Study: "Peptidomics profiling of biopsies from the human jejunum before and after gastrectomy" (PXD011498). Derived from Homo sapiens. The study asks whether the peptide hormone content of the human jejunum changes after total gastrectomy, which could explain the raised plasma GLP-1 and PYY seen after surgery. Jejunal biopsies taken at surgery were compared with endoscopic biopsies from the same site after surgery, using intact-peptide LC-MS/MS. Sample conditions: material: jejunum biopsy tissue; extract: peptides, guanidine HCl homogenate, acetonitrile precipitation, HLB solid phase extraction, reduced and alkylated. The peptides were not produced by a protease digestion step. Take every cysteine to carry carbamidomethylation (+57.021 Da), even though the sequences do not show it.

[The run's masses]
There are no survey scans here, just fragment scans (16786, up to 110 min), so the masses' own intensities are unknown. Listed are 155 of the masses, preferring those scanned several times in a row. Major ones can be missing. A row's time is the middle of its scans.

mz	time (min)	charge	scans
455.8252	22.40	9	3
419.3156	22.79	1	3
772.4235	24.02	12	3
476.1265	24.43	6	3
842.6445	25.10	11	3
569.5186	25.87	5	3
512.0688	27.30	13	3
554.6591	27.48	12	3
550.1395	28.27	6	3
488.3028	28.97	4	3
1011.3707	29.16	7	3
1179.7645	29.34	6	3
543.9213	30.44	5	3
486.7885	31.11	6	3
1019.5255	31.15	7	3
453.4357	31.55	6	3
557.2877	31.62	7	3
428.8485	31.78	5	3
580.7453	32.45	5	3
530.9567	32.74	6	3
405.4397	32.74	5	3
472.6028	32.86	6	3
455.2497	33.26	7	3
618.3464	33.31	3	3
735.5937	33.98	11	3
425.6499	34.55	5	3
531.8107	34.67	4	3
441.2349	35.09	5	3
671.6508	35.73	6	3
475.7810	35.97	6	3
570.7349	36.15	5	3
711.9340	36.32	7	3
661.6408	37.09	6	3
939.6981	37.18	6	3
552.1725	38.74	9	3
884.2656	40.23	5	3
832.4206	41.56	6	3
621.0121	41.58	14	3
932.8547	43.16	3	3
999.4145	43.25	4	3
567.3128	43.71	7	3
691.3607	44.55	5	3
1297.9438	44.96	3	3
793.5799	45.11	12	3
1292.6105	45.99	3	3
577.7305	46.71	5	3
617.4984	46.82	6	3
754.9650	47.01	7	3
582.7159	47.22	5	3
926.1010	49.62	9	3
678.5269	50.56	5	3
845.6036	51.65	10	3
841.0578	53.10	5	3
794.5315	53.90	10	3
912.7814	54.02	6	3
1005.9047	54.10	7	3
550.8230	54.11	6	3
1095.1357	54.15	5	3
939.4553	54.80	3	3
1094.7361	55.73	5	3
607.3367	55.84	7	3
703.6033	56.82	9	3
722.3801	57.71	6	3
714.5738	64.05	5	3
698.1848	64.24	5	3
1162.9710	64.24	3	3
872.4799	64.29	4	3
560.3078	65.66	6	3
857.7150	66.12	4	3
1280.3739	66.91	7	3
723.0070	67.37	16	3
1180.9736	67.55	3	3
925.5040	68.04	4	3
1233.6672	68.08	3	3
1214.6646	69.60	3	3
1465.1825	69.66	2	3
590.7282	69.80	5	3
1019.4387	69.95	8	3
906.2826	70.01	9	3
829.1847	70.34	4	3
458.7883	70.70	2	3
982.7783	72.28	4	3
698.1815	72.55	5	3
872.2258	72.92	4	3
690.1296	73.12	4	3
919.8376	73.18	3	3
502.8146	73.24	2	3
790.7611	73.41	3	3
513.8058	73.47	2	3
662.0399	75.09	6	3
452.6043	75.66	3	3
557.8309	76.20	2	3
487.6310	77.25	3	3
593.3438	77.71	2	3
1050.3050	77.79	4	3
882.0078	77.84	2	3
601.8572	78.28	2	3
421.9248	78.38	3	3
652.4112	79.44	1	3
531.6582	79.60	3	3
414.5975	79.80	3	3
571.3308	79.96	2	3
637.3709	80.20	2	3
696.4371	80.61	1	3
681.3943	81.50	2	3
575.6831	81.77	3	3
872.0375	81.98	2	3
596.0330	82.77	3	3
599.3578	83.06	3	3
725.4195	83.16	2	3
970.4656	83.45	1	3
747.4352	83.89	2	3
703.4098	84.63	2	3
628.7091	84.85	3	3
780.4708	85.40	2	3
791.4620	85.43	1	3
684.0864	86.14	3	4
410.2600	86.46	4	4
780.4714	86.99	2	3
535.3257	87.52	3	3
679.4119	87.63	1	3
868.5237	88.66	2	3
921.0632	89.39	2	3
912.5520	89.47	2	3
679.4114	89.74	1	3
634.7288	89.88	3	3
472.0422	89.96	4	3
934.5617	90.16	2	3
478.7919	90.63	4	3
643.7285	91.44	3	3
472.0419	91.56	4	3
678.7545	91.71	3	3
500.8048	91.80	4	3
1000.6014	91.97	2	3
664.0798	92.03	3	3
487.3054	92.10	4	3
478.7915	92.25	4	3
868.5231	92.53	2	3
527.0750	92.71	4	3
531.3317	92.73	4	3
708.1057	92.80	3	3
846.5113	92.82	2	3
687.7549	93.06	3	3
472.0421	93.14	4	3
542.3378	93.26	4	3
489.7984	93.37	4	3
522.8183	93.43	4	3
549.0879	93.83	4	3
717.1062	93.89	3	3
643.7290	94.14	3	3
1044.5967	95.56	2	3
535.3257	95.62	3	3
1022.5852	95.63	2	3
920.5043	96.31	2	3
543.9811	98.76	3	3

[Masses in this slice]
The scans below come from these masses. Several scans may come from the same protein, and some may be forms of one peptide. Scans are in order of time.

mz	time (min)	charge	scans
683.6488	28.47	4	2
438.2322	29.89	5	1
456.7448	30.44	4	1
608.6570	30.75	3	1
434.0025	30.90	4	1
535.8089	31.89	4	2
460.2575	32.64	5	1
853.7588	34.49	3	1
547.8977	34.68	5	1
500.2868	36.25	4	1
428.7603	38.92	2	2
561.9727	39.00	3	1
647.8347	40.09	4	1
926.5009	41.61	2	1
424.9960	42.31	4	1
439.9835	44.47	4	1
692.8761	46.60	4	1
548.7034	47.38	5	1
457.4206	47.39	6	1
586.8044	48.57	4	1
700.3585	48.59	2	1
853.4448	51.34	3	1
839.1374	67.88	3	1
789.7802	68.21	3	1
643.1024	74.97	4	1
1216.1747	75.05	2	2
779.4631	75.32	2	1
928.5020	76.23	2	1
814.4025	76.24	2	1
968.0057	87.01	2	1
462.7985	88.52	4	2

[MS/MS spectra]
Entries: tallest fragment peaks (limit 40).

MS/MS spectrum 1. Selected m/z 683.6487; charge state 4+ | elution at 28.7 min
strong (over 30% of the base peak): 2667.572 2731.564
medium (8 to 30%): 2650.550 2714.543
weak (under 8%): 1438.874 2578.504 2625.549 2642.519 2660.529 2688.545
Annotated peaks:
2731.564: precursor
2642.519: b22
2625.549: b22-NH3
1438.874: y12
Leading candidate: HAKRVTIM(ox)PKDIQLARRIRGERA
Conf.: tentative

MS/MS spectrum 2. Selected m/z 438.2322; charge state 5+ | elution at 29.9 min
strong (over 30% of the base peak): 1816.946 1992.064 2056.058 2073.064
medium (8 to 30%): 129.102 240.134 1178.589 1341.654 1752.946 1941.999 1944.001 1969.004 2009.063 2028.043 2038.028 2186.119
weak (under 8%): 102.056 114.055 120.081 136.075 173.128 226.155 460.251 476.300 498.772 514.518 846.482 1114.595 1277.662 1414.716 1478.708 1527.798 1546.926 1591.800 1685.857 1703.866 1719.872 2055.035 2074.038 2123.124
Annotated peaks:
2056.058: b17
1816.946: y15
2028.043: a17
1969.004: b16
1752.946: y15-CH4SO
2038.028: b17-H2O
1178.589: y10
1341.654: y11
114.055: b1
136.075: immonium Y
846.482: b7
1591.800: y13
1277.662: y11-CH4SO
1114.595: y10-CH4SO
1527.798: y13-CH4SO
1414.716: y12-CH4SO
1478.708: y12
1719.872: y14
226.155: internal KP
102.056: immonium E
476.300: internal PKLH
Leading candidate: (ac)-AEKPKLHYSNIRGRM(ox)ESI
Conf.: confident

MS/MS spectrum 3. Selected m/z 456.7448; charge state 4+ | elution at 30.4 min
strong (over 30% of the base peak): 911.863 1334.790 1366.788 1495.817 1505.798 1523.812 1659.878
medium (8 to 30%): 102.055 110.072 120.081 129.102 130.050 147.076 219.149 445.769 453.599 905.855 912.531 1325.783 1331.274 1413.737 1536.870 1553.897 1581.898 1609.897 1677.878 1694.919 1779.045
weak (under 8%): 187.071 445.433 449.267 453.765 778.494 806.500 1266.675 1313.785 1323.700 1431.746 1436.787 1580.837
Annotated peaks:
1659.878: b15-H2O
1505.798: b13-H2O
1523.812: b13
1495.817: a13
130.050: y1-NH3
120.081: immonium F
219.149: a2
1677.878: b15
147.076: y1
187.071: y2-NH3
1266.675: b10
Leading candidate: FVKRQFMNKSLSGPGQ
Conf.: tentative

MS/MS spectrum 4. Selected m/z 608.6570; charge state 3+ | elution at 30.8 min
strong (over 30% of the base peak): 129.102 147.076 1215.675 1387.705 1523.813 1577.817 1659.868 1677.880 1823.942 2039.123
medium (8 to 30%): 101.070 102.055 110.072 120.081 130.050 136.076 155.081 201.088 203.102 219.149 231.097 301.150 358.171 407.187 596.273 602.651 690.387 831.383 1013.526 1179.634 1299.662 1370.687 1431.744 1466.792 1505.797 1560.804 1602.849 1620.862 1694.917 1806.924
Annotated peaks:
1523.813: b13
1677.880: b15
147.076: y1
1577.817: y14
1659.868: b15-H2O
120.081: immonium F
130.050: y1-NH3
219.149: a2
301.150: y3
1466.792: b12
1620.862: b14
1505.797: b13-H2O
1179.634: b9
1560.804: y14-NH3
602.651: precursor-H2O+++
101.070: immonium Q
155.081: internal GP
1602.849: b14-H2O
358.171: y4
690.387: b11++
Leading candidate: FVKRQFMNKSLSGPGQ
Conf.: fairly confident

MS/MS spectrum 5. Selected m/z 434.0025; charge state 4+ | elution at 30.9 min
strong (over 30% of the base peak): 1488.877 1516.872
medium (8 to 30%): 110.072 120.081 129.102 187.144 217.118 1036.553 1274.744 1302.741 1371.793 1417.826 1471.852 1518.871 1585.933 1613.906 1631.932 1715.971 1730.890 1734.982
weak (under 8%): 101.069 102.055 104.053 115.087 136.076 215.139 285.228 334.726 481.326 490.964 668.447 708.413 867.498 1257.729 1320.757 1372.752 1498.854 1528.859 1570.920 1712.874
Annotated peaks:
1488.877: a12
1516.872: b12
1302.741: b10-H2O
1585.933: a13
187.144: a2
1518.871: y12
1036.553: b8
217.118: y2
1613.906: b13
120.081: immonium F
1417.826: b11
1631.932: y13
1320.757: b10
1498.854: b12-H2O
481.326: b4-H2O
1372.752: y11-H2O
102.055: y1-H2O
215.139: b2
101.069: immonium Q
Leading candidate: TLKRFFQDKRPVPT
Conf.: confident

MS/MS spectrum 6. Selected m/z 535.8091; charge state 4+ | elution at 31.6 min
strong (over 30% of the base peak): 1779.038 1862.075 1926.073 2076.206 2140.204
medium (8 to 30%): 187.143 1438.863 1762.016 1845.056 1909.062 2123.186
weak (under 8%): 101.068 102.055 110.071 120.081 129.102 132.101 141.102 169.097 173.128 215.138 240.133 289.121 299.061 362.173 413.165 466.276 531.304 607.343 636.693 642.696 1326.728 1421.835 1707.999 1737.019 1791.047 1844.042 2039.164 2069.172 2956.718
Annotated peaks:
2140.204: precursor
1779.038: y15
1926.073: y16
1862.075: y16-CH4SO
187.143: a2
1762.016: y15-NH3
1438.863: y12
1909.062: y16-NH3
215.138: b2
2039.164: y17
1421.835: y12-NH3
362.173: b3
102.055: immonium E
531.304: precursor-H2O++++
642.696: y16+++
Leading candidate: TIM(ox)PKDIQLARRIRGERA
Conf.: tentative

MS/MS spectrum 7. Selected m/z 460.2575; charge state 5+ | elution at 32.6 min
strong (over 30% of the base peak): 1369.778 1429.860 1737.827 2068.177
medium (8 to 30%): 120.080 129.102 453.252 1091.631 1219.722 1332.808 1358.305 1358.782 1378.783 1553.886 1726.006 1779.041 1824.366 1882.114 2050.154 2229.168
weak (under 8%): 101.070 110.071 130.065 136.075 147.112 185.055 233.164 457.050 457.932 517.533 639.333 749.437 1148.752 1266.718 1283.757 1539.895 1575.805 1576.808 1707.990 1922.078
Annotated peaks:
1429.860: y12
2068.177: y17
1219.722: y10
129.102: y1-H2O
120.080: immonium F
1882.114: y16
1726.006: y15
453.252: internal RPAQ
1091.631: y9
1332.808: y11
1539.895: y13-H2O
1707.990: y15-H2O
147.112: y1
101.070: immonium Q
Leading candidate: DNWRPAQPLKNRQIKASFK
Conf.: fairly confident

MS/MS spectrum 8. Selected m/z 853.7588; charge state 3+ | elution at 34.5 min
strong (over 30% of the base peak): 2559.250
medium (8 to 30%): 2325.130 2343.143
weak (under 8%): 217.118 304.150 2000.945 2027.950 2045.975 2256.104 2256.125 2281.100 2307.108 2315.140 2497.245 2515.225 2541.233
Annotated peaks:
2559.250: precursor
2325.130: b22-H2O
2343.143: b22
2256.125: b21
217.118: y2
2027.950: b19-H2O
2315.140: a22
304.150: y3
2045.975: b19
Leading candidate: (ac)-METPSQRRATRSGAQASSTPLSPT
Conf.: tentative

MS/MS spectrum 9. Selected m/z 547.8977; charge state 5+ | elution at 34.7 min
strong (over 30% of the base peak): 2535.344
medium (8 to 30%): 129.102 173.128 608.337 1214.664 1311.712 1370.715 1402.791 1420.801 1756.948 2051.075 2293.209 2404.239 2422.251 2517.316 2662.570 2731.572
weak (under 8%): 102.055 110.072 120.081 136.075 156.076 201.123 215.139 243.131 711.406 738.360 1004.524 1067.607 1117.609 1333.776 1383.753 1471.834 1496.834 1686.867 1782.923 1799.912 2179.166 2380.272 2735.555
Annotated peaks:
2535.344: y21
173.128: a2
2293.209: y19
2404.239: y20-H2O
2422.251: y20
608.337: y5
2517.316: y21-H2O
2051.075: y17
156.076: y1
110.072: immonium H
201.123: b2
2179.166: y18
215.139: internal IE-CO
243.131: internal IE
102.055: immonium E
Leading candidate: SLIENKIESHRHELQGQKPLLEH
Conf.: fairly confident

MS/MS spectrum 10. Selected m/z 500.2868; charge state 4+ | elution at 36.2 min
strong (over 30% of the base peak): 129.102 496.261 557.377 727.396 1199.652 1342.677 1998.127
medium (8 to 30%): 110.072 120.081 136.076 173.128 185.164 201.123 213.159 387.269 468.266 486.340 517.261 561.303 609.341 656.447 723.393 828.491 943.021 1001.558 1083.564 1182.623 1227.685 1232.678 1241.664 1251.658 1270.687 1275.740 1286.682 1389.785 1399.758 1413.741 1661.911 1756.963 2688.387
Annotated peaks:
1998.127: precursor
496.261: b4
1342.677: b12
557.377: y5
1389.785: y13
723.393: b6
486.340: y4
136.076: immonium Y
110.072: immonium H
387.269: y3
828.491: y8
609.341: b5
1275.740: y12
656.447: y6
468.266: a4
Leading candidate: TRTHINYGVKGDVAVVRI
Conf.: fairly confident

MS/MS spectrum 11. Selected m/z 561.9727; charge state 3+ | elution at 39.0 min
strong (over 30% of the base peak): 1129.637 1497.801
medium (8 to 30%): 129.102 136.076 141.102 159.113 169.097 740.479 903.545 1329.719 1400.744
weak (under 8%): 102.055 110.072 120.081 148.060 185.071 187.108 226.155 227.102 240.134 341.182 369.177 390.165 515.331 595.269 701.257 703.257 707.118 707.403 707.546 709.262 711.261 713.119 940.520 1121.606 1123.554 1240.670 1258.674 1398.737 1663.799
Annotated peaks:
1497.801: y14
1129.637: y10
1400.744: y13
1329.719: y12
740.479: y7
136.076: immonium Y
159.113: a2
903.545: y8
169.097: b2-H2O
369.177: internal PAAE
1240.670: y11-H2O
240.134: internal PAA
1258.674: y11
515.331: y5
187.108: b2
102.055: immonium E
227.102: internal EP
595.269: internal PAAEPE
226.155: internal PK
390.165: internal PEY
Leading candidate: SVPAAEPEYPKGIRAV
Conf.: confident

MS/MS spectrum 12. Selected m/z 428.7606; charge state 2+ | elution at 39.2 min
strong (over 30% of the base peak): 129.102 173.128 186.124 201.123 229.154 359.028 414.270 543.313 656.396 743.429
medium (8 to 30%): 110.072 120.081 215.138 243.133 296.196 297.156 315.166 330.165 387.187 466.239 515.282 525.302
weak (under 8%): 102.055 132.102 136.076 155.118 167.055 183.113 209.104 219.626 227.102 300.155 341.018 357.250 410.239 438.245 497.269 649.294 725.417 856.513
Annotated peaks: none
Leading candidate: no reliable match

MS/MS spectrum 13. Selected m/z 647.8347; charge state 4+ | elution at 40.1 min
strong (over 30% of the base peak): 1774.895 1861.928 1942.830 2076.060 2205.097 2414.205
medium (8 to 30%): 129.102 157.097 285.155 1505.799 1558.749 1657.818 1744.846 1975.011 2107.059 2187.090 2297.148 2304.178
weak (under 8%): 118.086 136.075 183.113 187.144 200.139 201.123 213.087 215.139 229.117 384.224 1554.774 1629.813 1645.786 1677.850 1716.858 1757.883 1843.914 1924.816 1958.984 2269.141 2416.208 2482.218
Annotated peaks:
1861.928: y17
1774.895: y16
2076.060: y19
2414.205: y22-H2O
2205.097: y20
1975.011: y18
129.102: a2
2187.090: y20-H2O
285.155: b3
1505.799: y13
2304.178: y21
157.097: b2
187.144: internal TI-CO
1757.883: y16-NH3
201.123: internal IS
1843.914: y17-H2O
1677.850: y15
229.117: internal VE
183.113: internal IS-H2O
118.086: y1
215.139: internal TI
384.224: b4
Leading candidate: GVQVETISPGDGRTFPKRGQTCVV
Conf.: fairly confident

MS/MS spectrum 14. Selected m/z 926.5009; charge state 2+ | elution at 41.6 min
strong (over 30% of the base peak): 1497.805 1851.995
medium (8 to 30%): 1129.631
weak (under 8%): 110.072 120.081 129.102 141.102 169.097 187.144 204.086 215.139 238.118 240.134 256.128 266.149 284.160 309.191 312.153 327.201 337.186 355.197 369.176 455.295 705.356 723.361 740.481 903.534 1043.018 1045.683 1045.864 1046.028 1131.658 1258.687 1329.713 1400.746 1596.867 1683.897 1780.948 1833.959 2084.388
Relative to scan 11, this peptide measures about 168.09 Da heavier. The peaks in common include that scan's y7, y8, y10, y11, y12, y13 and y14. Shifted by that mass: scan 11's b2 to 355.197 (b4 here).
Annotated peaks:
1851.995: precursor
1497.805: y14
1129.631: y10
337.186: b4-H2O
355.197: b4
327.201: a4
256.128: b3
238.118: b3-H2O
1258.687: y11
369.176: internal PAAE
1596.867: y15
169.097: b2
740.481: y7
1329.713: y12
1400.746: y13
1683.897: y16
141.102: a2
903.534: y8
723.361: b8
1780.948: y17
240.134: internal PAA
284.160: internal PSV
266.149: internal PSV-H2O
705.356: b8-H2O
Leading candidate: APSVPAAEPEYPKGIRAV
Conf.: confident

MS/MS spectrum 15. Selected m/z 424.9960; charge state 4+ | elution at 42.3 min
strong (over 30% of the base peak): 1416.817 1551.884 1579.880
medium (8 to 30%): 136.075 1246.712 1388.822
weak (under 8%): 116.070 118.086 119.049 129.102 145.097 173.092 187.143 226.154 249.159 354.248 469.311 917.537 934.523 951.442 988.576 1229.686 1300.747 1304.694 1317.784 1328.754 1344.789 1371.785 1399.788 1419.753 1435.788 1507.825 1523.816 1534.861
Annotated peaks:
1551.884: a13
1416.817: b12
1579.880: b13
1388.822: a12
136.075: immonium Y
1246.712: b10
118.086: y1
1399.788: b12-NH3
1229.686: b10-NH3
1328.754: b11-NH3
934.523: b7
Leading candidate: VFRRFVEVGRVAYV
Conf.: fairly confident

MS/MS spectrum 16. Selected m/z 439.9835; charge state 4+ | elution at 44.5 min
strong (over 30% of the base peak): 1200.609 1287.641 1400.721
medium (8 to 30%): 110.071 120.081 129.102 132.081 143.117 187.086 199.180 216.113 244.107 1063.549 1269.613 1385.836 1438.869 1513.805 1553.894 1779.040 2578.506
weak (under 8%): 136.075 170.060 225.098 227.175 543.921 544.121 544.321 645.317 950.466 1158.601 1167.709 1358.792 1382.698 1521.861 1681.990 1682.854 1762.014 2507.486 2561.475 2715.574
Annotated peaks:
1287.641: y10
1400.721: y11
1200.609: b10
216.113: a2
1513.805: y12
1063.549: y8
244.107: b2
199.180: internal IL-CO
110.071: immonium H
1682.854: y13-NH3
136.075: immonium Y
950.466: y7
225.098: internal SH
227.175: internal IL
Leading candidate: GWILSHLETYRRPE
Conf.: fairly confident

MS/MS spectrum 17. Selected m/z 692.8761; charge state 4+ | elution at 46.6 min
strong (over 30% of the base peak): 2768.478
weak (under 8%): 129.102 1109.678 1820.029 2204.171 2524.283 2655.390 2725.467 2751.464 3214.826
Annotated peaks:
2768.478: precursor
2204.171: b18
2524.283: y21-NH3
1820.029: y16
Leading candidate: KVFERCELARTLKRLGMDGYRGI
Conf.: tentative

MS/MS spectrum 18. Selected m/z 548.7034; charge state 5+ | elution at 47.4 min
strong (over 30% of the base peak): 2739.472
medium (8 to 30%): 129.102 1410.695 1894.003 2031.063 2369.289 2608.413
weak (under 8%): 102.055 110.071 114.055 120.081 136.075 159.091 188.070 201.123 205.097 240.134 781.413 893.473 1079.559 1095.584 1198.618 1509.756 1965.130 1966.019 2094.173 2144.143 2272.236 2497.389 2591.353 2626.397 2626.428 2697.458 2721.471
Compared with scan 2, the neutral mass is about 552.36 Da heavier. Shared peaks include that scan's b1. Moved by the same mass: scan 2's y11 to 1894.003 (y15 here), y12 to 2031.063 (y16 here), y13 to 2144.143 (y17 here), y14 to 2272.236 (y18 here), y15 to 2369.289 (y19 here).
Annotated peaks:
2739.472: precursor
2369.289: y19
2031.063: y16
1894.003: y15
2144.143: y17
2626.428: y21
2497.389: y20
159.091: immonium W
2272.236: y18
102.055: immonium E
110.071: immonium H
2591.353: b21-NH3
136.075: immonium Y
114.055: b1
Leading candidate: (ac)-AEKPKLHYSNIRGRMESIRWLL
Conf.: fairly confident

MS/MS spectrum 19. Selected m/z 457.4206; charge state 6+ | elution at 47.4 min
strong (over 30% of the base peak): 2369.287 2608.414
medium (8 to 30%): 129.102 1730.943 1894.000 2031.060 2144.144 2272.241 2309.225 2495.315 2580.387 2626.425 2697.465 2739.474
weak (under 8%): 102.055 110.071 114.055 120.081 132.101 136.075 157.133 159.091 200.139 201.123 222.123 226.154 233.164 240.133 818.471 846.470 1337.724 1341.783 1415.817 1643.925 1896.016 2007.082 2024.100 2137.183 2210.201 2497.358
Same neutral mass as scan 18, at another charge and at about the same time. The peaks in common include that scan's b1, y15, y16, y17, y18, y19, y20 and y21.
Annotated peaks:
2608.414: b21
2369.287: y19
1894.000: y15
2144.144: y17
2580.387: a21
2031.060: y16
2495.315: b20
2626.425: y21
2272.241: y18
2739.474: precursor
1730.943: y14
2309.225: b19
1643.925: y13
136.075: immonium Y
114.055: b1
132.101: y1
110.071: immonium H
159.091: immonium W
2497.358: y20
201.123: internal SI
226.154: internal KP
102.055: immonium E
846.470: b7
Leading candidate: (ac)-AEKPKLHYSNIRGRMESIRWLL
Conf.: confident

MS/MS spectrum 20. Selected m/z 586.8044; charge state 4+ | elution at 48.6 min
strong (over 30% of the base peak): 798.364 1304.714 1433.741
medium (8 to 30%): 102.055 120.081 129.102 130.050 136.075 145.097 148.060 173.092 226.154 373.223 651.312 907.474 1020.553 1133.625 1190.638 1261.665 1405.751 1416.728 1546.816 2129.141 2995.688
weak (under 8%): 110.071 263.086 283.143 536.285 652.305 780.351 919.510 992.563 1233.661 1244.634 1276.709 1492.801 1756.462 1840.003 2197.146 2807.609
Annotated peaks:
1433.741: b14
798.364: y6
1304.714: b13
1405.751: a14
1133.625: b11
148.060: y1
145.097: a2
102.055: immonium E
1020.553: b10
173.092: b2
226.154: internal PK
120.081: immonium F
1546.816: b15
136.075: immonium Y
651.312: internal PKFYD
907.474: b9
1416.728: b14-NH3
373.223: internal PKF
130.050: y1-H2O
263.086: y2
1276.709: a13
283.143: b4-H2O
536.285: internal PKFY
110.071: immonium H
780.351: y6-H2O
2197.146: b20
652.305: b7
992.563: a10
Leading candidate: TAAGVDHRVILGNELPKFYDE
Conf.: confident

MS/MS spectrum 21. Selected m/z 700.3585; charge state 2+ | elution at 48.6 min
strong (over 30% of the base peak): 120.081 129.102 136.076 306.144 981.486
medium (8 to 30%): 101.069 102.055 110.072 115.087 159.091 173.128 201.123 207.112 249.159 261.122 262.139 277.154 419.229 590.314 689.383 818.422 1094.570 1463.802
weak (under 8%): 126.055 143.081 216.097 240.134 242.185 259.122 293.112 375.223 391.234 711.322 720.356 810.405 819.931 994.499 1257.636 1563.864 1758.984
Annotated peaks:
136.076: immonium Y
981.486: y8
306.144: b3
818.422: y7
1094.570: y9
590.314: y5
249.159: internal YL-CO
262.139: y2
689.383: y6
419.229: b4
102.055: immonium E
115.087: a2
277.154: internal YL
143.081: b2
1257.636: y10
391.234: a4
375.223: y3
293.112: internal YE
242.185: internal LK
810.405: b7
216.097: internal SQ
Leading candidate: AAYLYEVSQLKD
Conf.: confident

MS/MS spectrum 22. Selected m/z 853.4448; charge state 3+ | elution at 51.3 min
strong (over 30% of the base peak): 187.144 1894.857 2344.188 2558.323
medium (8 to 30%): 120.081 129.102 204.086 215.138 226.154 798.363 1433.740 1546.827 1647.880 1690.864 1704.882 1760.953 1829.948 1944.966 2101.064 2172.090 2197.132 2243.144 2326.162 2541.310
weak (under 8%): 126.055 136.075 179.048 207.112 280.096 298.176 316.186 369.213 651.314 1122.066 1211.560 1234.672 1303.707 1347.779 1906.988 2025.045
Relative to scan 20, the neutral mass is about 214.12 Da heavier. The peaks in common include scan 20's y6. Moved by the same mass: that scan's b10 to 1234.672 (b12 here), b14 to 1647.880 (b16 here), b15 to 1760.953 (b17 here).
Annotated peaks:
2344.188: y21
2558.323: precursor
187.144: a2
2101.064: y18
2172.090: y19
1829.948: y15
798.363: y6
215.138: b2
2243.144: y20
1760.953: b17
226.154: internal PK
120.081: immonium F
1944.966: y16
2326.162: y21-H2O
1647.880: b16
136.075: immonium Y
316.186: b3
369.213: b4-H2O
1234.672: b12
1211.560: y10
1122.066: y20++
298.176: b3-H2O
651.314: internal PKFYD
1347.779: b13
Leading candidate: TITAAGVDHRVILGNELPKFYDE
Conf.: fairly confident

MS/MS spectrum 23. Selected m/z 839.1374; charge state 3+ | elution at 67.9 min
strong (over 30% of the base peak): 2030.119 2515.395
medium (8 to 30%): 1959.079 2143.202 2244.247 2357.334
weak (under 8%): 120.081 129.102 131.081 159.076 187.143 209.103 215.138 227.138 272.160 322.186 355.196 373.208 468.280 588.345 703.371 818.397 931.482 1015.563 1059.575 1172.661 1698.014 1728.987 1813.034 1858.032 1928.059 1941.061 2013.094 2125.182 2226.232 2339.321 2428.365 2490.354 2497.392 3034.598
Annotated peaks:
2515.395: precursor
2030.119: y18
2244.247: y20
2143.202: y19
1959.079: y17
2357.334: y21
931.482: y8
355.196: b4-H2O
1858.032: y16
1059.575: y9
818.397: y7
1728.987: y15
373.208: b4
588.345: y5
272.160: b3
703.371: y6
1172.661: y10
159.076: b2
2226.232: y20-H2O
1698.014: b16
468.280: b5-H2O
2013.094: y18-NH3
215.138: internal LT
2339.321: y21-H2O
1941.061: y17-H2O
131.081: a2
187.143: internal LT-CO
2125.182: y19-H2O
1928.059: b18
1813.034: b17
1015.563: y18++
2428.365: y22
Leading candidate: SALTLATETVRSILKIDDVVNTR
Conf.: confident

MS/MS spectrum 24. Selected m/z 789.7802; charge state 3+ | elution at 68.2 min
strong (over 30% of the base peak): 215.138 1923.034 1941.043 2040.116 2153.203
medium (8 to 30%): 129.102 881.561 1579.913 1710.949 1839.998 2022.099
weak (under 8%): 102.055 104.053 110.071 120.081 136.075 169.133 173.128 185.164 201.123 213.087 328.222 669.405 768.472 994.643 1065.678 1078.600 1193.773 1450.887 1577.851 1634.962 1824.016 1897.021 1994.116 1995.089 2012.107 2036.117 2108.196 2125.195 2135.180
Annotated peaks:
215.138: y2
1923.034: b18-H2O
2153.203: b20
2040.116: b19
1941.043: b18
2022.099: b19-H2O
1839.998: b17
1710.949: b16
1579.913: b15
881.561: b8
994.643: b9
2012.107: a19
768.472: b7
2135.180: b20-H2O
2125.195: a20
328.222: y3
1450.887: b14
1065.678: b10
1193.773: b11
104.053: immonium M
102.055: immonium E
669.405: b6
173.128: internal TV-CO
201.123: internal TV
Leading candidate: (ac)-ASKRALVILAKGAEEMETVIPV
Conf.: confident

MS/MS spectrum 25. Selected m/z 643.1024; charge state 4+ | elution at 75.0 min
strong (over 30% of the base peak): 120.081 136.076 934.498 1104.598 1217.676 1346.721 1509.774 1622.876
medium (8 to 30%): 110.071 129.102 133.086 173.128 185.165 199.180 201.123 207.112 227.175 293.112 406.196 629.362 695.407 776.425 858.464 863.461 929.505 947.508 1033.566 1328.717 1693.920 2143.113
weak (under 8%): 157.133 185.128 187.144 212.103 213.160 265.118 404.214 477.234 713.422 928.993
Annotated peaks:
1509.774: y13
136.076: immonium Y
1346.721: y12
1217.676: y11
1622.876: y14
120.081: immonium F
1104.598: y10
934.498: y8
1693.920: y15
629.362: y5
1033.566: y9
199.180: a2
173.128: internal TV-CO
929.505: b10-H2O
2143.113: y20
863.461: y7
695.407: b8-H2O
227.175: b2
293.112: internal YE
406.196: internal IYE
947.508: b10
776.425: y6
858.464: b9-H2O
201.123: internal TV
1328.717: y12-H2O
157.133: internal AI-CO
477.234: internal AIYE
265.118: internal YE-CO
928.993: y16++
404.214: y3
713.422: b8
185.128: internal AI
Leading candidate: ILTVGGTAYAIYELAVASFPKKQE
Conf.: confident

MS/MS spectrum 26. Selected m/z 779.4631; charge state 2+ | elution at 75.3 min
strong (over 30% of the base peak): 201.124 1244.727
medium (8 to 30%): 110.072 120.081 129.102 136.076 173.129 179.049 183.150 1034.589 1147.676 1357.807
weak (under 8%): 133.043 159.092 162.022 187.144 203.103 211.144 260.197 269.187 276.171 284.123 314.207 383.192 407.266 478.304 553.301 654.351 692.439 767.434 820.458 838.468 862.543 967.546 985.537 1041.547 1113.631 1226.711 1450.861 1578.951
Annotated peaks:
1244.727: y12
201.124: b2
1034.589: y10
120.081: immonium F
173.129: a2
183.150: internal LP-CO
1357.807: y13
1147.676: y11
211.144: internal LP
260.197: y2
383.192: internal PLGD
314.207: b3
1226.711: y12-H2O
862.543: y8
276.171: internal FK
478.304: y4
407.266: y3
553.301: internal PLGDGL
692.439: y6
967.546: b10
Leading candidate: SLLPLGDGLTLAFKI
Conf.: confident

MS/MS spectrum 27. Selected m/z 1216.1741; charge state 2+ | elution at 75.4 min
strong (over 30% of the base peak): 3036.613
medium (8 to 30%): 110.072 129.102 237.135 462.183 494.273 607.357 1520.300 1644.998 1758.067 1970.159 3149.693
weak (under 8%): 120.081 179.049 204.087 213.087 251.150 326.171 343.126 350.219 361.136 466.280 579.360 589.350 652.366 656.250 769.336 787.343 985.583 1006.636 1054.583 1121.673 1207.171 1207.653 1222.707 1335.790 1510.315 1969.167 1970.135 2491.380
Annotated peaks:
1644.998: y14
1970.159: y17
462.183: b5
1758.067: y15
343.126: b4-H2O
1222.707: y10
361.136: b4
1335.790: y11
1006.636: y8
326.171: internal PDL
1207.653: precursor-NH3++
769.336: b8-H2O
1207.171: precursor-H2O++
656.250: b7-H2O
652.366: y5
787.343: b8
985.583: y17++
Leading candidate: (ac)-SSSGTPDLPVLLTDLKIQYTKI
Conf.: fairly confident

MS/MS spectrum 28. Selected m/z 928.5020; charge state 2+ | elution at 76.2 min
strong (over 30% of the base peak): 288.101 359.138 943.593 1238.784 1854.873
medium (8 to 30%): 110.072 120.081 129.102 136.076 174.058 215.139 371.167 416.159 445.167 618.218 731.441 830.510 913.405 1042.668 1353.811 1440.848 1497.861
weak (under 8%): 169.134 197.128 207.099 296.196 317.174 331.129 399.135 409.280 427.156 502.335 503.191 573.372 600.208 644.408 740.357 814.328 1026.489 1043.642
Annotated peaks:
1238.784: y12
288.101: b2
943.593: y9
359.138: b3
830.510: y8
731.441: y7
416.159: b4
1497.861: y15
1353.811: y13
215.139: internal TI
1042.668: y10
1440.848: y14
174.058: b1
913.405: b9
618.218: b6
197.128: internal PV
644.408: y6
573.372: y5
296.196: internal PVV
502.335: y4
600.208: b6-H2O
503.191: b5
169.134: internal PV-CO
409.280: internal PVVI
399.135: b4-NH3
1026.489: b10
Leading candidate: (ac)-MNAGSDPVVIVSAARTII
Conf.: confident

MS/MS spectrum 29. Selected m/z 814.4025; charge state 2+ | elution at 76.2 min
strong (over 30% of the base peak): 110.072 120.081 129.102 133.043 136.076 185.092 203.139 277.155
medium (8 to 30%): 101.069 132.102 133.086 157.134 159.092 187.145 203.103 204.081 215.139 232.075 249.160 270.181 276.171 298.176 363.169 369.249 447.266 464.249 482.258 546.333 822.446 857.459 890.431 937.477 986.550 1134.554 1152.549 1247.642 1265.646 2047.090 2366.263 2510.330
Annotated peaks:
120.081: immonium F
136.076: immonium Y
203.139: y2
277.155: b2
133.043: immonium C(cam)
249.160: a2
1265.646: b11
132.102: y1
232.075: internal CA
1152.549: b10
363.169: y3
270.181: internal LVG
937.477: b8
546.333: b5
1134.554: b10-H2O
204.081: internal CA-CO
822.446: b7
1247.642: b11-H2O
Leading candidate: YLVGLFEDTNLCAI
Conf.: confident

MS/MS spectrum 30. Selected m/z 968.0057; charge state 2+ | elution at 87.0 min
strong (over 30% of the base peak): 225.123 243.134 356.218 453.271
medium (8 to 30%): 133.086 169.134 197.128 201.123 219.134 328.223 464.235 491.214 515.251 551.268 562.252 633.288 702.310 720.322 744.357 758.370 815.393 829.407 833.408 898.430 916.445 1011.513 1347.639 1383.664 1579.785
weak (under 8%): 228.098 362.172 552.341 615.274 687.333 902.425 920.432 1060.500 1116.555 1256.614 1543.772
Annotated peaks:
225.123: b2-H2O
243.134: b2
356.218: b3
453.271: b4
1383.664: y14
633.288: internal PYTEAA
1579.785: y16
328.223: a3
169.134: internal PV-CO
219.134: y2
197.128: internal PV
562.252: internal PYTEA
491.214: internal PYTE
551.268: y6
464.235: y5
201.123: y2-H2O
687.333: internal PVPYTE
362.172: internal PYT
552.341: b5
Leading candidate: (ac)-SLLPVPYTEAASLSTGSTV
Conf.: fairly confident

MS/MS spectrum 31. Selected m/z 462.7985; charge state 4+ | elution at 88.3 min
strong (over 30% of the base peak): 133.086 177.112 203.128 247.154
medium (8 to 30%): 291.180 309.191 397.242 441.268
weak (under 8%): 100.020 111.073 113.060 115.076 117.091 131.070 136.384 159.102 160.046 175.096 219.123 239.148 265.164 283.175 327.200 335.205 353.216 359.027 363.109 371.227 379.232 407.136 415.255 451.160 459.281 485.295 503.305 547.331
Annotated peaks: none
Leading candidate: no peptide assigned

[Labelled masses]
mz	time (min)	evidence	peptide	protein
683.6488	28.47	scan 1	HAKRVTIM(ox)PKDIQLARRIRGERA (uncertain)	H3-3A (or a close relative), if the peptide is right
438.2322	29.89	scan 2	(ac)-AEKPKLHYSNIRGRM(ox)ESI	GSTA2
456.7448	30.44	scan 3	FVKRQFMNKSLSGPGQ (uncertain)	ARPC3, if the peptide is right
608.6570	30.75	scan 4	FVKRQFMNKSLSGPGQ	ARPC3
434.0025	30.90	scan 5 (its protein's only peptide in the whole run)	TLKRFFQDKRPVPT	TMED1 (rests on one peptide)
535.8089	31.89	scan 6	TIM(ox)PKDIQLARRIRGERA (uncertain)	H3-3A (or a close relative), if the peptide is right
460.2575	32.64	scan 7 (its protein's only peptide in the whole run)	DNWRPAQPLKNRQIKASFK	CA2 (rests on one peptide)
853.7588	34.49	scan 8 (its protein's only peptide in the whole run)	(ac)-METPSQRRATRSGAQASSTPLSPT (uncertain)	LMNA, if the peptide is right (rests on one peptide)
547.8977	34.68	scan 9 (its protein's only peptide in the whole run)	SLIENKIESHRHELQGQKPLLEH	FAM114A2 (rests on one peptide)
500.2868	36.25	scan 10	TRTHINYGVKGDVAVVRI	HADHA
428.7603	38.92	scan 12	unknown	-
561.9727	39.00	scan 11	SVPAAEPEYPKGIRAV	AK2
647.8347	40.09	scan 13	GVQVETISPGDGRTFPKRGQTCVV	FKBP1A
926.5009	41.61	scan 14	APSVPAAEPEYPKGIRAV	AK2
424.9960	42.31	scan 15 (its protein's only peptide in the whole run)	VFRRFVEVGRVAYV	RPL14 (rests on one peptide)
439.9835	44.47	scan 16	GWILSHLETYRRPE	COX8A
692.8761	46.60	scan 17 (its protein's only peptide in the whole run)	KVFERCELARTLKRLGMDGYRGI (uncertain)	LYZ, if the peptide is right (rests on one peptide)
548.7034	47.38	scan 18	(ac)-AEKPKLHYSNIRGRMESIRWLL	GSTA2
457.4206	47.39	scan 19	(ac)-AEKPKLHYSNIRGRMESIRWLL	GSTA2
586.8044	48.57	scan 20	TAAGVDHRVILGNELPKFYDE	PSMB9
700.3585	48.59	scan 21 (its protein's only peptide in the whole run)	AAYLYEVSQLKD	CNDP2 (rests on one peptide)
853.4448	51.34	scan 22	TITAAGVDHRVILGNELPKFYDE	PSMB9
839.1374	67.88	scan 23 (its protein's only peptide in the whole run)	SALTLATETVRSILKIDDVVNTR	CCT4 (rests on one peptide)
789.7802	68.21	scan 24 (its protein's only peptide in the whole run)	(ac)-ASKRALVILAKGAEEMETVIPV	PARK7 (rests on one peptide)
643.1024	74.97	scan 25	ILTVGGTAYAIYELAVASFPKKQE	COX7A2
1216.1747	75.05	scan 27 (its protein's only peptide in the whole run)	(ac)-SSSGTPDLPVLLTDLKIQYTKI	ALDH1A1 (rests on one peptide)
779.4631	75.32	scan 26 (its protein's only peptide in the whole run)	SLLPLGDGLTLAFKI	COMTD1 (rests on one peptide)
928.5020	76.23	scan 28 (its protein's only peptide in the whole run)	(ac)-MNAGSDPVVIVSAARTII	ACAT2 (rests on one peptide)
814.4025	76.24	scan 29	YLVGLFEDTNLCAI	H3-3A (or a close relative)
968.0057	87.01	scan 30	(ac)-SLLPVPYTEAASLSTGSTV	CLC
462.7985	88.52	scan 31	unknown	-

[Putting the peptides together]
- Scans 2, 18 and 19: 2 peptides of Glutathione S-transferase A2 (GSTA2, P09210). These scans cover residues 2-23 of its 222 residues.
- Scans 11 and 14: 2 peptides of Adenylate kinase 2, mitochondrial (AK2, P54819). These scans cover residues 2-19 of its 239 residues.
- Scans 20 and 22: 2 peptides of Proteasome subunit beta type-9 (PSMB9, P28065). These scans cover residues 197-219 of its 219 residues.